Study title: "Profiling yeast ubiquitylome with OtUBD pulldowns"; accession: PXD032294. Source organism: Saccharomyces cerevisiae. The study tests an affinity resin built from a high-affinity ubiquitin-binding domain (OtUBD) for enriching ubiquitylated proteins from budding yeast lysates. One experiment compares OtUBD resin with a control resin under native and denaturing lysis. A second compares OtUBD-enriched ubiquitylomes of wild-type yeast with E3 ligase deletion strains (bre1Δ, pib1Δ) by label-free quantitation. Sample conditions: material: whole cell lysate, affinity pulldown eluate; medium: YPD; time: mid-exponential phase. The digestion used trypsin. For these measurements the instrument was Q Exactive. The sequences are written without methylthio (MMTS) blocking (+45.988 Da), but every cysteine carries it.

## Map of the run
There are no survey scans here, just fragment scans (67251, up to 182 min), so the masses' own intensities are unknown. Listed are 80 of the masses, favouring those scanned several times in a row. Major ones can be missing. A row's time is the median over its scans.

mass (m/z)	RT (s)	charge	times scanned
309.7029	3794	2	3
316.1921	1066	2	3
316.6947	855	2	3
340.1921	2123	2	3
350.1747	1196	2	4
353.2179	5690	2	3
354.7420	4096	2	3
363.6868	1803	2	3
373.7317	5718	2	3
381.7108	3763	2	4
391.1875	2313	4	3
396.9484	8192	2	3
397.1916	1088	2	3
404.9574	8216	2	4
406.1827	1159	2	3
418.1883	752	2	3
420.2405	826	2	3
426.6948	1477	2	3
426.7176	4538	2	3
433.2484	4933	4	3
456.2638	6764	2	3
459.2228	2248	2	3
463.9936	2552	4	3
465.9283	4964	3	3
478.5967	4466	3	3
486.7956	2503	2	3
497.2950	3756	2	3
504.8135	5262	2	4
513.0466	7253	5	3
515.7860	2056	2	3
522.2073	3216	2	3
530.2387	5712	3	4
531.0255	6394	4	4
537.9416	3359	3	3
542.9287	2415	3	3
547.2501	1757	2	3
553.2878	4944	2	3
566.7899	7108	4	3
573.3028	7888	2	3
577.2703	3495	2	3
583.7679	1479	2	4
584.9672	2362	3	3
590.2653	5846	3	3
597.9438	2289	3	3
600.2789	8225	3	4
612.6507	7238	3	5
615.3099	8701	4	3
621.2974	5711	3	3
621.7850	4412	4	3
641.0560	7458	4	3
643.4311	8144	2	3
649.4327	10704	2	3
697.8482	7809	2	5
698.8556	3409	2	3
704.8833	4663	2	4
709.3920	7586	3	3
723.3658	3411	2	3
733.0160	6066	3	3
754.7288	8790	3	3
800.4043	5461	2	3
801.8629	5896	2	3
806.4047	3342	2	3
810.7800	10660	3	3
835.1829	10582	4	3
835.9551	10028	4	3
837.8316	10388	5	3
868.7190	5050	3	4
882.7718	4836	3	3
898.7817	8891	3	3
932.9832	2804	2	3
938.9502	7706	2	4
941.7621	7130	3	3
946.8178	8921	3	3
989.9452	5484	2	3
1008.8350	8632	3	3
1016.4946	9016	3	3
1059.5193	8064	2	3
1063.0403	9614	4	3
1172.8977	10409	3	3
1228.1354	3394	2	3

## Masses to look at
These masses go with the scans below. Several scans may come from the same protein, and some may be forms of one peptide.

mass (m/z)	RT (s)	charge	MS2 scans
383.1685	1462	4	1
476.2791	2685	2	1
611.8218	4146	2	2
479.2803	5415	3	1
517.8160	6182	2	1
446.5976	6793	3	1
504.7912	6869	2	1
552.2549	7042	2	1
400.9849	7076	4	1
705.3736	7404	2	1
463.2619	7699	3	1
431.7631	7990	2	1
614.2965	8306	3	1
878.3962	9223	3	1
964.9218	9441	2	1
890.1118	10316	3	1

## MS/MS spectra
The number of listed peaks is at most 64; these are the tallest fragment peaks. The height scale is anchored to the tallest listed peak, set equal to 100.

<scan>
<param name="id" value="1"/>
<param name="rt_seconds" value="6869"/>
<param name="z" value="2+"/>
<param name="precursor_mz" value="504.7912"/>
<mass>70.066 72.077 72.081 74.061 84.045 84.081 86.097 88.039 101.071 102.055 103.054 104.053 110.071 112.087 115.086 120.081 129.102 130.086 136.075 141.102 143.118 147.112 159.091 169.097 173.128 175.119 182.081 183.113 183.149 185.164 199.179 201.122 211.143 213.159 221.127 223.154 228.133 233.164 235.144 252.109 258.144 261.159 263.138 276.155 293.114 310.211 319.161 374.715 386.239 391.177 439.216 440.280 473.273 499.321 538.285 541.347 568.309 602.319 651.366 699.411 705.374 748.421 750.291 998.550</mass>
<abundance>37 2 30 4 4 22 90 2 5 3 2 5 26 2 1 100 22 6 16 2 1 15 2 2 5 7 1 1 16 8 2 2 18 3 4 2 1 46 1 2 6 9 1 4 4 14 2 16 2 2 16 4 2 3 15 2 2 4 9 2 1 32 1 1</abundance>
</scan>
Best hit: LFPLVYEK
Assignment confidence: 99%
From: Protein BCH1 (BCH1, Q05029)
Peaks accounted for: 120.081 = imm. F; 86.097 = imm. L/I; 233.164 = a2+; 70.066 = imm. P; 748.421 = y6+; 72.081 = imm. V; 84.081 = imm. K-NH3; 129.102 = y1-H2O+; 211.143 = int(PL); 183.149 = int(PL-CO); 374.715 = y6++; 136.075 = imm. Y; 439.216 = y3+; 147.112 = y1+; 538.285 = y4+; 310.211 = int(PLV); 261.159 = b2+; 651.366 = y5+; 185.164 = int(LV-CO); 130.086 = y1-NH3+; 258.144 = y2-H2O+; 84.045 = imm. E-H2O; 602.319 = int(PLVYE); 276.155 = y2+; 293.114 = int(YE); 102.055 = imm. E; 213.159 = int(LV); 473.273 = int(PLVY); 235.144 = int(VY-CO); 263.138 = int(VY)

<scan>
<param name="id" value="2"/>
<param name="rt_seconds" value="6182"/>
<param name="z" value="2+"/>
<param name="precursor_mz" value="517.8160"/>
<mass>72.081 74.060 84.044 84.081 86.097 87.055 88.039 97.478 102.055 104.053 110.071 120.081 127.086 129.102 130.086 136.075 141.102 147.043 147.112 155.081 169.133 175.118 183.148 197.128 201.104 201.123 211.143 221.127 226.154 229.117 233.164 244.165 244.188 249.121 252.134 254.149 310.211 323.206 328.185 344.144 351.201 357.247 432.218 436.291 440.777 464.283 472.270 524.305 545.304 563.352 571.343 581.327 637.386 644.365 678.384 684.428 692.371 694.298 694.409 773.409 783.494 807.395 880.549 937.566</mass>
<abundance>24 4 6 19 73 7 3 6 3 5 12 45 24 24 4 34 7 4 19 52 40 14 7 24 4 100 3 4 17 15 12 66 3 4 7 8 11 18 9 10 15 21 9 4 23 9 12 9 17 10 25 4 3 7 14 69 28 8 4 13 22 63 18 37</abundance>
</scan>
Best hit: PGPVLVDLPK
Assignment confidence: 99%
From: Acetolactate synthase catalytic subunit, mitochondrial (ILV2, P07342)
Peaks accounted for: 201.123 = int(DL-CO); 86.097 = imm. L/I; 684.428 = y6+; 244.165 = y2+; 155.081 = b2+; 169.133 = int(PV-CO); 937.566 = y9+; 571.343 = y5+; 129.102 = y1-H2O+; 197.128 = int(PV); 127.086 = a2+; 72.081 = imm. V; 440.777 = y8++; 783.494 = y7+; 357.247 = y3+; 147.112 = y1+; 84.081 = imm. K-NH3; 880.549 = y8+; 323.206 = a4+; 226.154 = y2-H2O+; 229.117 = int(DL); 351.201 = b4+; 678.384 = b7+; 472.270 = y4+; 310.211 = int(PVL); 563.352 = b6+; 524.305 = int(PVLVD); 464.283 = b5+; 328.185 = int(LVD); 254.149 = int(GPV); 183.148 = int(LP-CO); 252.134 = b3+; 436.291 = a5+; 130.086 = y1-NH3+; 88.039 = imm. D; 637.386 = int(PVLVDL); 211.143 = int(LP)

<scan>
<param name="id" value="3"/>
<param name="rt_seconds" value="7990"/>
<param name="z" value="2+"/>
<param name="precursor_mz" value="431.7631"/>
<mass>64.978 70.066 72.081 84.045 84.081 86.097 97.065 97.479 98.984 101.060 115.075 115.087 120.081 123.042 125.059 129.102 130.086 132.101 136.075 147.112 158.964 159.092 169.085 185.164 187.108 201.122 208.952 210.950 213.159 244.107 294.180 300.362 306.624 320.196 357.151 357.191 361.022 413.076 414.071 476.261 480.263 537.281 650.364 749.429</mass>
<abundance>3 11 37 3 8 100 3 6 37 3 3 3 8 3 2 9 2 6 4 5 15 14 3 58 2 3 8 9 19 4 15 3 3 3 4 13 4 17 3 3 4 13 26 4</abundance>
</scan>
Best hit: LVIGWFK
Assignment confidence: 99%
From: Inhibitory regulator protein IRA1 (IRA1, P18963)
Peaks accounted for: 86.097 = imm. L/I; 185.164 = a2+; 72.081 = imm. V; 650.364 = y5+; 213.159 = b2+; 294.180 = y2+; 159.092 = imm. W; 357.191 = int(IGW); 537.281 = y4+; 129.102 = y1-H2O+; 84.081 = imm. K-NH3; 120.081 = imm. F; 147.112 = y1+; 480.263 = y3+; 244.107 = int(GW); 749.429 = y6+; 130.086 = y1-NH3+

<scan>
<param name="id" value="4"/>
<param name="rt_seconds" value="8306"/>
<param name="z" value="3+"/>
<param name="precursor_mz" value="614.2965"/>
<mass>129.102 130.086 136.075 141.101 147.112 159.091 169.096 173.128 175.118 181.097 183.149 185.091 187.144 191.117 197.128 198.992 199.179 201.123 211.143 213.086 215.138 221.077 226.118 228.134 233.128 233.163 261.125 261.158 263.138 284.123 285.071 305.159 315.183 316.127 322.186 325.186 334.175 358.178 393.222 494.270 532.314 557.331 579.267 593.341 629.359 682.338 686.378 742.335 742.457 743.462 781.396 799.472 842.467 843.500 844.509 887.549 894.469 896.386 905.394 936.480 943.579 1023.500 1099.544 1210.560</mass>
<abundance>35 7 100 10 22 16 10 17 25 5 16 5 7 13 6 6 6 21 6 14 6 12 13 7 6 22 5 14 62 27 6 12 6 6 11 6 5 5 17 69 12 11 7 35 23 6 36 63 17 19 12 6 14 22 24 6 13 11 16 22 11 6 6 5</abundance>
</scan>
Best hit: YPIKETGFYCVTAFR
Assignment confidence: 99%
From: Membrane protein PTM1 (PTM1, P32857)
Peaks accounted for: 136.075 = imm. Y; 494.270 = y4+; 742.335 = y6+; 593.341 = y5+; 175.118 = y1+; 936.480 = b8+; 393.222 = y3+; 905.394 = y7+; 305.159 = y2-NH3+; 322.186 = y2+; 233.128 = a2+; 1099.544 = b9+; 261.125 = b2+

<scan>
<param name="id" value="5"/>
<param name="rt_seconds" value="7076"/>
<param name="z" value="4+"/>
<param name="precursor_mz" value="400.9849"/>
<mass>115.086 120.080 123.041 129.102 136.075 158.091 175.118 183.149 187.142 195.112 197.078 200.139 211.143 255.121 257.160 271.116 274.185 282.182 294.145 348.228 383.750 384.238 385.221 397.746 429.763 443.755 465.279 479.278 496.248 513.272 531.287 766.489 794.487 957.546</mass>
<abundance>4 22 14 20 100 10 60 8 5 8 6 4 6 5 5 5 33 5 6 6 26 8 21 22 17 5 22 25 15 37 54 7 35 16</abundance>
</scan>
Best hit: KLRDPLAYLEQVR
Assignment confidence: 99%
From: Nucleolar GTP-binding protein 1 (NOG1, Q02892)
Peaks accounted for: 136.075 = imm. Y; 175.118 = y1+; 531.287 = y4+; 513.272 = y4-H2O+; 794.487 = b7+; 274.185 = y2+; 479.278 = b8++; 397.746 = b7++; 385.221 = y3-NH3+; 957.546 = b8+; 158.091 = y1-NH3+; 183.149 = int(PL-CO); 766.489 = a7+; 211.143 = int(PL); 257.160 = b4++; 282.182 = int(PLA)

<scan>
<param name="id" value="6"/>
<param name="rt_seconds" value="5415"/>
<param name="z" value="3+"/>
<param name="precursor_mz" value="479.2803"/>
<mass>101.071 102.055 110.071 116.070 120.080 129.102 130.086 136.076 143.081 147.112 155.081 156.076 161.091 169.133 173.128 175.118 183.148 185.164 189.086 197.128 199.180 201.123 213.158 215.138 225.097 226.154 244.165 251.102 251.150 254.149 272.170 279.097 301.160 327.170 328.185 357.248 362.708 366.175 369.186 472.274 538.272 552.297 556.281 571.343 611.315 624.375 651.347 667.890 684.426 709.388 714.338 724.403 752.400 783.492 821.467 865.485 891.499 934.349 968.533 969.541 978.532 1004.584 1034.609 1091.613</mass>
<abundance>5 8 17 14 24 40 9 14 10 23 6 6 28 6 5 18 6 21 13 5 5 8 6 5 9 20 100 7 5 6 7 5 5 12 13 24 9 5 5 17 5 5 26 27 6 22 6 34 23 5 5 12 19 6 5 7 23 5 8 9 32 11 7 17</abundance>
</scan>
Relative to scan 2, the neutral mass is about 401.20 Da heavier. Shared peaks include scan 2's y1+, y2+, y3+, y4+, y5+, y6+ and y7+. Moved by the same mass: that scan's b2+ to 556.281 (b6+ here), b4+ to 752.400 (b8+ here), b5+ to 865.485 (b9+ here).
Best hit: TSGRPGPVLVDLPK
Assignment confidence: 99%
From: Acetolactate synthase catalytic subunit, mitochondrial (ILV2, P07342)
Peaks accounted for: 244.165 = y2+; 129.102 = y1-H2O+; 667.890 = y13++; 161.091 = a2+; 571.343 = y5+; 556.281 = b6+; 357.248 = y3+; 684.426 = y6+; 147.112 = y1+; 624.375 = y12++; 185.164 = int(VL-CO); 226.154 = y2-H2O+; 752.400 = b8+; 472.274 = y4+; 328.185 = int(LVD); 189.086 = b2+; 327.170 = b7++; 724.403 = a8+; 130.086 = y1-NH3+; 865.485 = b9+; 169.133 = int(PV-CO); 213.158 = int(VL); 783.492 = y7+; 155.081 = int(PG); 254.149 = int(GPV); 538.272 = b6-H2O+; 197.128 = int(PV); 301.160 = int(SGR)

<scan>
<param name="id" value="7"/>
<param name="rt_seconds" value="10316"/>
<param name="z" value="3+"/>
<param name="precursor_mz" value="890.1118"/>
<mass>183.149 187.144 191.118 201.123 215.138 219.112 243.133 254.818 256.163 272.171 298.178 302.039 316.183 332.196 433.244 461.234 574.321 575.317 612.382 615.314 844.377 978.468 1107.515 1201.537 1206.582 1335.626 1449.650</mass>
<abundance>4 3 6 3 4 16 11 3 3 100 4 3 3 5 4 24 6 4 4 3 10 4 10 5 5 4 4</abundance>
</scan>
Best hit: AFIEIPLSYIATFEDIDNDLDPR at M+1
Assignment confidence: 90%
From: Inhibitory regulator protein IRA1 (IRA1, P18963)
Peaks accounted for: 272.171 = y2+; 461.234 = b4+; 219.112 = b2+; 243.133 = int(IE); 844.377 = y7+; 191.118 = a2+; 574.321 = b5+; 332.196 = b3+; 1201.537 = y10+; 433.244 = a4+; 298.178 = int(PLS); 215.138 = int(IE-CO); 1449.650 = y12+; 615.314 = y5+; 201.123 = int(LS)

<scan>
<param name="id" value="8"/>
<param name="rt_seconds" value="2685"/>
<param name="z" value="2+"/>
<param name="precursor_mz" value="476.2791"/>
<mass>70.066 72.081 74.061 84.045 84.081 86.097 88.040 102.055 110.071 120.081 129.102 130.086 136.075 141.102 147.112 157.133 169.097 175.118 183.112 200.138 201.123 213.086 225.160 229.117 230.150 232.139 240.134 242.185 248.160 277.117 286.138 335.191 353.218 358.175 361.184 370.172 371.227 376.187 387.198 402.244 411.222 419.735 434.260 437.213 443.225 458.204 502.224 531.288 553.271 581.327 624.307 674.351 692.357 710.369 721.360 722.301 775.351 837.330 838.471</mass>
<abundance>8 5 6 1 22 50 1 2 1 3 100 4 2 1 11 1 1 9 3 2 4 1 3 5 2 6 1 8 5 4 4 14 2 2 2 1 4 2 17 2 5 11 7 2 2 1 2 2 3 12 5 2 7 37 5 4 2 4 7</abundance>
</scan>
Best hit: LKEFVSTK
Assignment confidence: 99%
From: Acetolactate synthase catalytic subunit, mitochondrial (ILV2, P07342)
Peaks accounted for: 129.102 = y1-H2O+; 86.097 = imm. L/I; 710.369 = y6+; 84.081 = imm. K-NH3; 335.191 = y3+; 581.327 = y5+; 147.112 = y1+; 419.735 = y7++; 242.185 = b2+; 692.357 = y6-H2O+; 434.260 = y4+; 838.471 = y7+; 74.061 = imm. T; 248.160 = y2+; 72.081 = imm. V; 411.222 = y7-NH3++; 130.086 = y1-NH3+; 277.117 = int(EF); 371.227 = b3+; 225.160 = b2-NH3+; 120.081 = imm. F; 376.187 = int(EFV); 230.150 = y2-H2O+; 102.055 = imm. E; 353.218 = b3-H2O+; 358.175 = int(EFV-H2O); 84.045 = imm. E-H2O
Probable co-eluting peptide: LDGYDPDR/2 at m/z 475.71, with 175.118 = y1+; 229.117 = b2+; 286.138 = b3+; 387.198 = y3+; 502.224 = y4+; 837.330 = y7+

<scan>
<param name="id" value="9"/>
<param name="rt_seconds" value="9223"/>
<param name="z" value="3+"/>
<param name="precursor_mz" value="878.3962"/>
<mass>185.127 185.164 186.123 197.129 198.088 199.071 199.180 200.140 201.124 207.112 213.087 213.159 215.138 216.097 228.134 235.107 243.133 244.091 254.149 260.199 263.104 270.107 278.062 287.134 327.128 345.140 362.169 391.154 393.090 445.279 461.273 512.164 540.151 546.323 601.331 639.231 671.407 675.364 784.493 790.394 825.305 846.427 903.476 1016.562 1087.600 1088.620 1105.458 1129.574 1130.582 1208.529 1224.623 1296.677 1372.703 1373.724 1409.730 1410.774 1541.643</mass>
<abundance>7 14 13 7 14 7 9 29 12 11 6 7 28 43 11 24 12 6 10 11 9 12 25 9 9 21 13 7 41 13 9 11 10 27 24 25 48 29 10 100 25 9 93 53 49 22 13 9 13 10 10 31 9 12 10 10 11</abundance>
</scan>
Best hit: CQDFVWGPDSNSYALIDETGQIK at M+1
Assignment confidence: 98%
From: Coatomer subunit beta' (SEC27, P41811)
Peaks accounted for: 790.394 = y7+; 903.476 = y8+; 1016.562 = y9+; 1087.600 = y10+; 216.097 = int(QD-CO); 393.090 = b3+; 675.364 = y6+; 546.323 = y5+; 278.062 = b2+; 825.305 = b6+; 639.231 = b5+; 235.107 = int(YA); 362.169 = int(DFV); 445.279 = y4+; 270.107 = int(GPD); 260.199 = y2+; 207.112 = int(YA-CO); 512.164 = a4+; 540.151 = b4+; 263.104 = int(DF); 287.134 = int(TGQ); 461.273 = int(YALI); 185.127 = int(AL); 244.091 = int(QD); 213.087 = int(PD)

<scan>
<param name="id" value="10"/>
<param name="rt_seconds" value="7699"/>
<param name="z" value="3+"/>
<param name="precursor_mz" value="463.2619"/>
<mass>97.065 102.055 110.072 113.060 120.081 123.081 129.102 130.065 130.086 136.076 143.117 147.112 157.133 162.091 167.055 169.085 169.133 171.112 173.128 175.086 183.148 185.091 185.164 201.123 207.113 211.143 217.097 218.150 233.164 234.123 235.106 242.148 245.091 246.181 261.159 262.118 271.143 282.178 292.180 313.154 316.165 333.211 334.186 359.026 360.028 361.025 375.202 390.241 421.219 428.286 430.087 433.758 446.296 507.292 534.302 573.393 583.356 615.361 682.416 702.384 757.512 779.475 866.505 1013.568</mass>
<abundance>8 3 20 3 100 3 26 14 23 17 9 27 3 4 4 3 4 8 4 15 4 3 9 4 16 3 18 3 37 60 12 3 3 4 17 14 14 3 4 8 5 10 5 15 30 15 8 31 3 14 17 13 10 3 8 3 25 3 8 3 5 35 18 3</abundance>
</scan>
Best hit: NFLFSPVHISVK
Assignment confidence: 99%
From: Sterol esterase 2 (YEH2, Q07950)
Peaks accounted for: 120.081 = imm. F; 234.123 = a2+; 233.164 = int(FL-CO); 779.475 = y7+; 390.241 = y7++; 147.112 = y1+; 129.102 = y1-H2O+; 583.356 = y5+; 130.086 = y1-NH3+; 110.072 = imm. H; 866.505 = y8+; 217.097 = int(FS-H2O); 261.159 = int(FL); 207.113 = int(FS-CO); 262.118 = b2+; 428.286 = y4-H2O+; 433.758 = y8++; 235.106 = int(FS); 446.296 = y4+; 333.211 = y3+; 682.416 = y6+; 534.302 = int(PVHIS); 375.202 = b3+; 334.186 = int(PVH); 292.180 = y5++; 173.128 = int(IS-CO); 201.123 = int(IS); 246.181 = y2+; 1013.568 = y9+; 245.091 = b2-NH3+; 507.292 = y9++; 185.091 = int(SP); 421.219 = int(SPVH)

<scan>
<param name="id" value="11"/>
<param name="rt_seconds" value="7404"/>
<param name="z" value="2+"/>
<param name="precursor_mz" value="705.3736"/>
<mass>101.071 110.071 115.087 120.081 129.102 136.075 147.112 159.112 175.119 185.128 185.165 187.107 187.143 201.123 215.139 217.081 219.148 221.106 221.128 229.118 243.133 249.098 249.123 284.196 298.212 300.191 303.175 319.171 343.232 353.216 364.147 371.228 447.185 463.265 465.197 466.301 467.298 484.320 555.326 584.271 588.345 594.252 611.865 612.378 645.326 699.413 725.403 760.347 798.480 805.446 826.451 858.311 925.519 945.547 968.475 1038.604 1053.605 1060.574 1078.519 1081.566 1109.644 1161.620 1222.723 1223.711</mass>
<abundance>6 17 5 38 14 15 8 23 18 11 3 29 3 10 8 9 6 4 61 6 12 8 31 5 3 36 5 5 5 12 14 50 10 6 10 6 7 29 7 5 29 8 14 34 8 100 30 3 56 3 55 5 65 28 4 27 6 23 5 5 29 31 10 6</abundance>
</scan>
Best hit: TFTDFVSGAPIVR
Assignment confidence: 99%
From: Y' element ATP-dependent helicase protein 1 copy 5 (YRF1-5, P0CX21) (or a close relative)
Peaks accounted for: 699.413 = y7+; 221.128 = a2+; 798.480 = y8+; 120.081 = imm. F; 612.378 = y6+; 249.123 = b2+; 1161.620 = y11+; 484.320 = y4+; 945.547 = y9+; 1060.574 = y10+; 175.119 = y1+; 364.147 = int(FTD); 465.197 = b4+; 447.185 = b4-H2O+; 217.081 = int(TD); 594.252 = b5-H2O+; 467.298 = y4-NH3+
Probable co-eluting peptide: SVIAIVTHGVLSGR/2 at m/z 704.92, with 187.107 = b2+; 300.191 = b3+; 319.171 = y3+; 371.228 = b4+; 588.345 = y6+; 725.403 = y7+; 826.451 = y8+; 925.519 = y9+; 1038.604 = y10+; 1109.644 = y11+; 1222.723 = y12+

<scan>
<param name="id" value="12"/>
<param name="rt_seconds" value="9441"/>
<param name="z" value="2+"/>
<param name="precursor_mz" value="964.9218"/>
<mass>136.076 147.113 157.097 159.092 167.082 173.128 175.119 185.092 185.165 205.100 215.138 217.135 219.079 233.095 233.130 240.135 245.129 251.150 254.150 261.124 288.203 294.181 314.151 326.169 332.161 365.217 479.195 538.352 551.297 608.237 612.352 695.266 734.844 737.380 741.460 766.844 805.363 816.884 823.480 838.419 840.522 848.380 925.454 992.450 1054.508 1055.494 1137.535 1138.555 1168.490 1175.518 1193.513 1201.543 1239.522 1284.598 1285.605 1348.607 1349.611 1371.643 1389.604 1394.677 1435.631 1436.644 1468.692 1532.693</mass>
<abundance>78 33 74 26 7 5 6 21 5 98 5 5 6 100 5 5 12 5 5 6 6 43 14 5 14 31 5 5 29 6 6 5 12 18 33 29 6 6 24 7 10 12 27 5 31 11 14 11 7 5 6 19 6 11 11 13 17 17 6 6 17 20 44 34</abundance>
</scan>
Best hit: unidentified

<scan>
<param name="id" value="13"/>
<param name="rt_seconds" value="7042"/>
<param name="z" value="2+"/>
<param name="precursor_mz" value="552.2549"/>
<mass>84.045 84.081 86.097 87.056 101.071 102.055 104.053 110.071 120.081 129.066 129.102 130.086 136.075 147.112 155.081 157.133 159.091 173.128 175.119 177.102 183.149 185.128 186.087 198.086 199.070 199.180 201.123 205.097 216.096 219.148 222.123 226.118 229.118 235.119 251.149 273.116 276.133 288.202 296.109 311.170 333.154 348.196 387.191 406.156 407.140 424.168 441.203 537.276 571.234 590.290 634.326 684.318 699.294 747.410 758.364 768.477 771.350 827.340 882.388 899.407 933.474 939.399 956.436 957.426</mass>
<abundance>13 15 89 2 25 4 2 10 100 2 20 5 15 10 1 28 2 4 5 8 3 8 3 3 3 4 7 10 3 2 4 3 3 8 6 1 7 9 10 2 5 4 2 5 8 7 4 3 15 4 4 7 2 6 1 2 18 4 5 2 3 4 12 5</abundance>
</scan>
Best hit: FGQSLFQCK
Assignment confidence: 99%
From: Nucleolar GTP-binding protein 1 (NOG1, Q02892)
Peaks accounted for: 120.081 = imm. F; 86.097 = imm. L/I; 101.071 = imm. Q; 129.102 = y1-H2O+; 771.350 = y6+; 571.234 = y4+; 84.081 = imm. K-NH3; 84.045 = imm. Q-NH3; 956.436 = y8+; 296.109 = y2+; 205.097 = b2+; 147.112 = y1+; 177.102 = a2+; 407.140 = y3-NH3+; 201.123 = int(SL); 684.318 = y5+; 276.133 = int(FQ); 424.168 = y3+; 130.086 = y1-NH3+; 882.388 = y7-NH3+; 406.156 = y3-H2O+; 333.154 = b3+; 173.128 = int(SL-CO); 441.203 = y7-H2O++; 186.087 = int(GQ); 216.096 = int(QS); 198.086 = int(QS-H2O); 899.407 = y7+; 273.116 = int(GQS)

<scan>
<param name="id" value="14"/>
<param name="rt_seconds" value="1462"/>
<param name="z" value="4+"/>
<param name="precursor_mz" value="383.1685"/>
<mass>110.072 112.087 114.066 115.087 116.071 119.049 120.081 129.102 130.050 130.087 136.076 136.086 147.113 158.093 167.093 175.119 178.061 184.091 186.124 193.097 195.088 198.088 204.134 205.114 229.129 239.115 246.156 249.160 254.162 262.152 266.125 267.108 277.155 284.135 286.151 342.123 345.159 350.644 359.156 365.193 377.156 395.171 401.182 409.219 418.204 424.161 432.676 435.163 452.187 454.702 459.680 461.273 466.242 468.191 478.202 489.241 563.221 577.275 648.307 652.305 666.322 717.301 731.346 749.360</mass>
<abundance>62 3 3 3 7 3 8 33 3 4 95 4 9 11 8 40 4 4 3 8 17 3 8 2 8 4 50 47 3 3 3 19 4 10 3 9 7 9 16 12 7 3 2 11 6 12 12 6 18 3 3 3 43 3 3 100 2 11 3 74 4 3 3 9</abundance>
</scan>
Best hit: HEQGAGHM[Oxidation]AEGYAR
Assignment confidence: 99%
From: Acetolactate synthase catalytic subunit, mitochondrial (ILV2, P07342)
Peaks accounted for: 136.076 = imm. Y; 110.072 = imm. H; 246.156 = y2+; 466.242 = y4+; 175.119 = y1+; 267.108 = b2+; 452.187 = b4+; 195.088 = int(GH); 359.156 = b7++; 432.676 = b8++; 424.161 = b8-NH3++; 577.275 = y5-H2O+; 158.093 = y1-NH3+; 409.219 = y3+; 350.644 = b7-NH3++; 342.123 = int(GHM[Oxidation]); 749.360 = y7-CH4SO+; 229.129 = y2-NH3+; 167.093 = int(GH-CO); 377.156 = b3-H2O+; 435.163 = b4-NH3+; 666.322 = y6+; 239.115 = a2+; 266.125 = int(AGH); 395.171 = b3+; 198.088 = b3++; 459.680 = b9-NH3++; 112.087 = imm. R-NH3; 717.301 = b7+; 648.307 = y6-H2O+; 468.191 = b9++; 205.114 = y3++; 563.221 = b6-NH3+

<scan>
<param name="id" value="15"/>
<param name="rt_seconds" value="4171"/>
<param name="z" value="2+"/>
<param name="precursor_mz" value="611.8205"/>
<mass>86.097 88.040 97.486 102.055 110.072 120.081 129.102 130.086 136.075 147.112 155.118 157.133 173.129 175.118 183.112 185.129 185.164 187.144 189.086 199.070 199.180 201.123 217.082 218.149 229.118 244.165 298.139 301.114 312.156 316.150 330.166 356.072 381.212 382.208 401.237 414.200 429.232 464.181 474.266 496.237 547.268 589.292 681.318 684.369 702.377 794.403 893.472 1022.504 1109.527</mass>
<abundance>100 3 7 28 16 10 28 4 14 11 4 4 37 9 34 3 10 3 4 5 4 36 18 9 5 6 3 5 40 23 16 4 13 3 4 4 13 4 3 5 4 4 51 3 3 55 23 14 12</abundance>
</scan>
Best hit: LSEVIANDYAK
Assignment confidence: 99%
From: Conserved oligomeric Golgi complex subunit 4 (COG4, Q06096)
Peaks accounted for: 86.097 = imm. L/I; 794.403 = y7+; 681.318 = y6+; 312.156 = b3-H2O+; 173.129 = a2+; 201.123 = b2+; 183.112 = b2-H2O+; 102.055 = imm. E; 129.102 = y1-H2O+; 316.150 = int(SEV); 893.472 = y8+; 217.082 = int(SE); 330.166 = b3+; 136.075 = imm. Y; 1022.504 = y9+; 429.232 = b4+; 381.212 = y3+; 147.112 = y1+; 218.149 = y2+; 229.118 = int(EV); 496.237 = y4+; 199.070 = int(SE-H2O); 301.114 = int(AND); 189.086 = int(SE-CO); 401.237 = a4+; 130.086 = y1-NH3+; 157.133 = int(IA-CO); 414.200 = int(IAND); 298.139 = int(SEV-H2O); 185.129 = int(IA); 88.040 = imm. D

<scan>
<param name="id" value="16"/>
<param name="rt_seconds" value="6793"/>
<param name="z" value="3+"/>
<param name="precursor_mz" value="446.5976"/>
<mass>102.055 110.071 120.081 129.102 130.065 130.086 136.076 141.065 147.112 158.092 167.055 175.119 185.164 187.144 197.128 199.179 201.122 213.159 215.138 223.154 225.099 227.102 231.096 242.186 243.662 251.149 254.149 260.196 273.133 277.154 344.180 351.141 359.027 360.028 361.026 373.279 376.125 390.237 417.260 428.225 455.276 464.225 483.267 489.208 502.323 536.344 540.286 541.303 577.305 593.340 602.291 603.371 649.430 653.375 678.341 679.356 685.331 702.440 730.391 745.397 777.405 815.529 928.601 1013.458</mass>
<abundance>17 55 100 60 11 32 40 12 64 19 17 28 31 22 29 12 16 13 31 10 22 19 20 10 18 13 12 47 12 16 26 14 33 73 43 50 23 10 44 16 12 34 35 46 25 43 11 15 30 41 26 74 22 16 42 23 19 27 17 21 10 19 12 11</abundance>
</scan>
Best hit: NASHILVTELLK
Assignment confidence: 99%
From: Inhibitory regulator protein IRA1 (IRA1, P18963)
Peaks accounted for: 603.371 = y5+; 147.112 = y1+; 129.102 = y1-H2O+; 110.071 = imm. H; 373.279 = y3+; 260.196 = y2+; 130.086 = y1-NH3+; 702.440 = y6+; 344.180 = int(TEL); 502.323 = y4+; 187.144 = y3++; 815.529 = y7+; 158.092 = a2+; 102.055 = imm. E; 928.601 = y8+; 242.186 = y2-H2O+

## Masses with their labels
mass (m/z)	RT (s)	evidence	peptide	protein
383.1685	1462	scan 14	HEQGAGHM[Oxidation]AEGYAR	ILV2
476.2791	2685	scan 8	LKEFVSTK	ILV2
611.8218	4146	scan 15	LSEVIANDYAK	COG4
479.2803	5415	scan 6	TSGRPGPVLVDLPK	ILV2
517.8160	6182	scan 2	PGPVLVDLPK	ILV2
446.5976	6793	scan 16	NASHILVTELLK	IRA1
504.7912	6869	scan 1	LFPLVYEK	BCH1
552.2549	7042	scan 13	FGQSLFQCK	NOG1
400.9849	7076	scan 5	KLRDPLAYLEQVR	NOG1
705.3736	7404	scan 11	TFTDFVSGAPIVR	YRF1-5 (or a close relative)
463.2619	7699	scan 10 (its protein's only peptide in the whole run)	NFLFSPVHISVK	YEH2 (rests on one peptide)
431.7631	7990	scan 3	LVIGWFK	IRA1
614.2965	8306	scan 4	YPIKETGFYCVTAFR	PTM1
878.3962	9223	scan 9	CQDFVWGPDSNSYALIDETGQIK at M+1	SEC27
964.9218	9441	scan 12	unknown	-
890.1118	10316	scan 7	AFIEIPLSYIATFEDIDNDLDPR at M+1	IRA1

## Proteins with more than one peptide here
- Scans 2, 6, 8 and 14: 4 peptides of Acetolactate synthase catalytic subunit, mitochondrial (ILV2, P07342). These scans cover residues 138-151, 238-251 and 629-636 of its 687 residues.
- Scans 3, 7 and 16: 3 peptides of Inhibitory regulator protein IRA1 (IRA1, P18963). These scans cover residues 1096-1118, 1514-1520 and 1725-1736 of its 3092 residues.
- Scans 5 and 13: 2 peptides of Nucleolar GTP-binding protein 1 (NOG1, Q02892). These scans cover residues 118-126 and 142-154 of its 647 residues.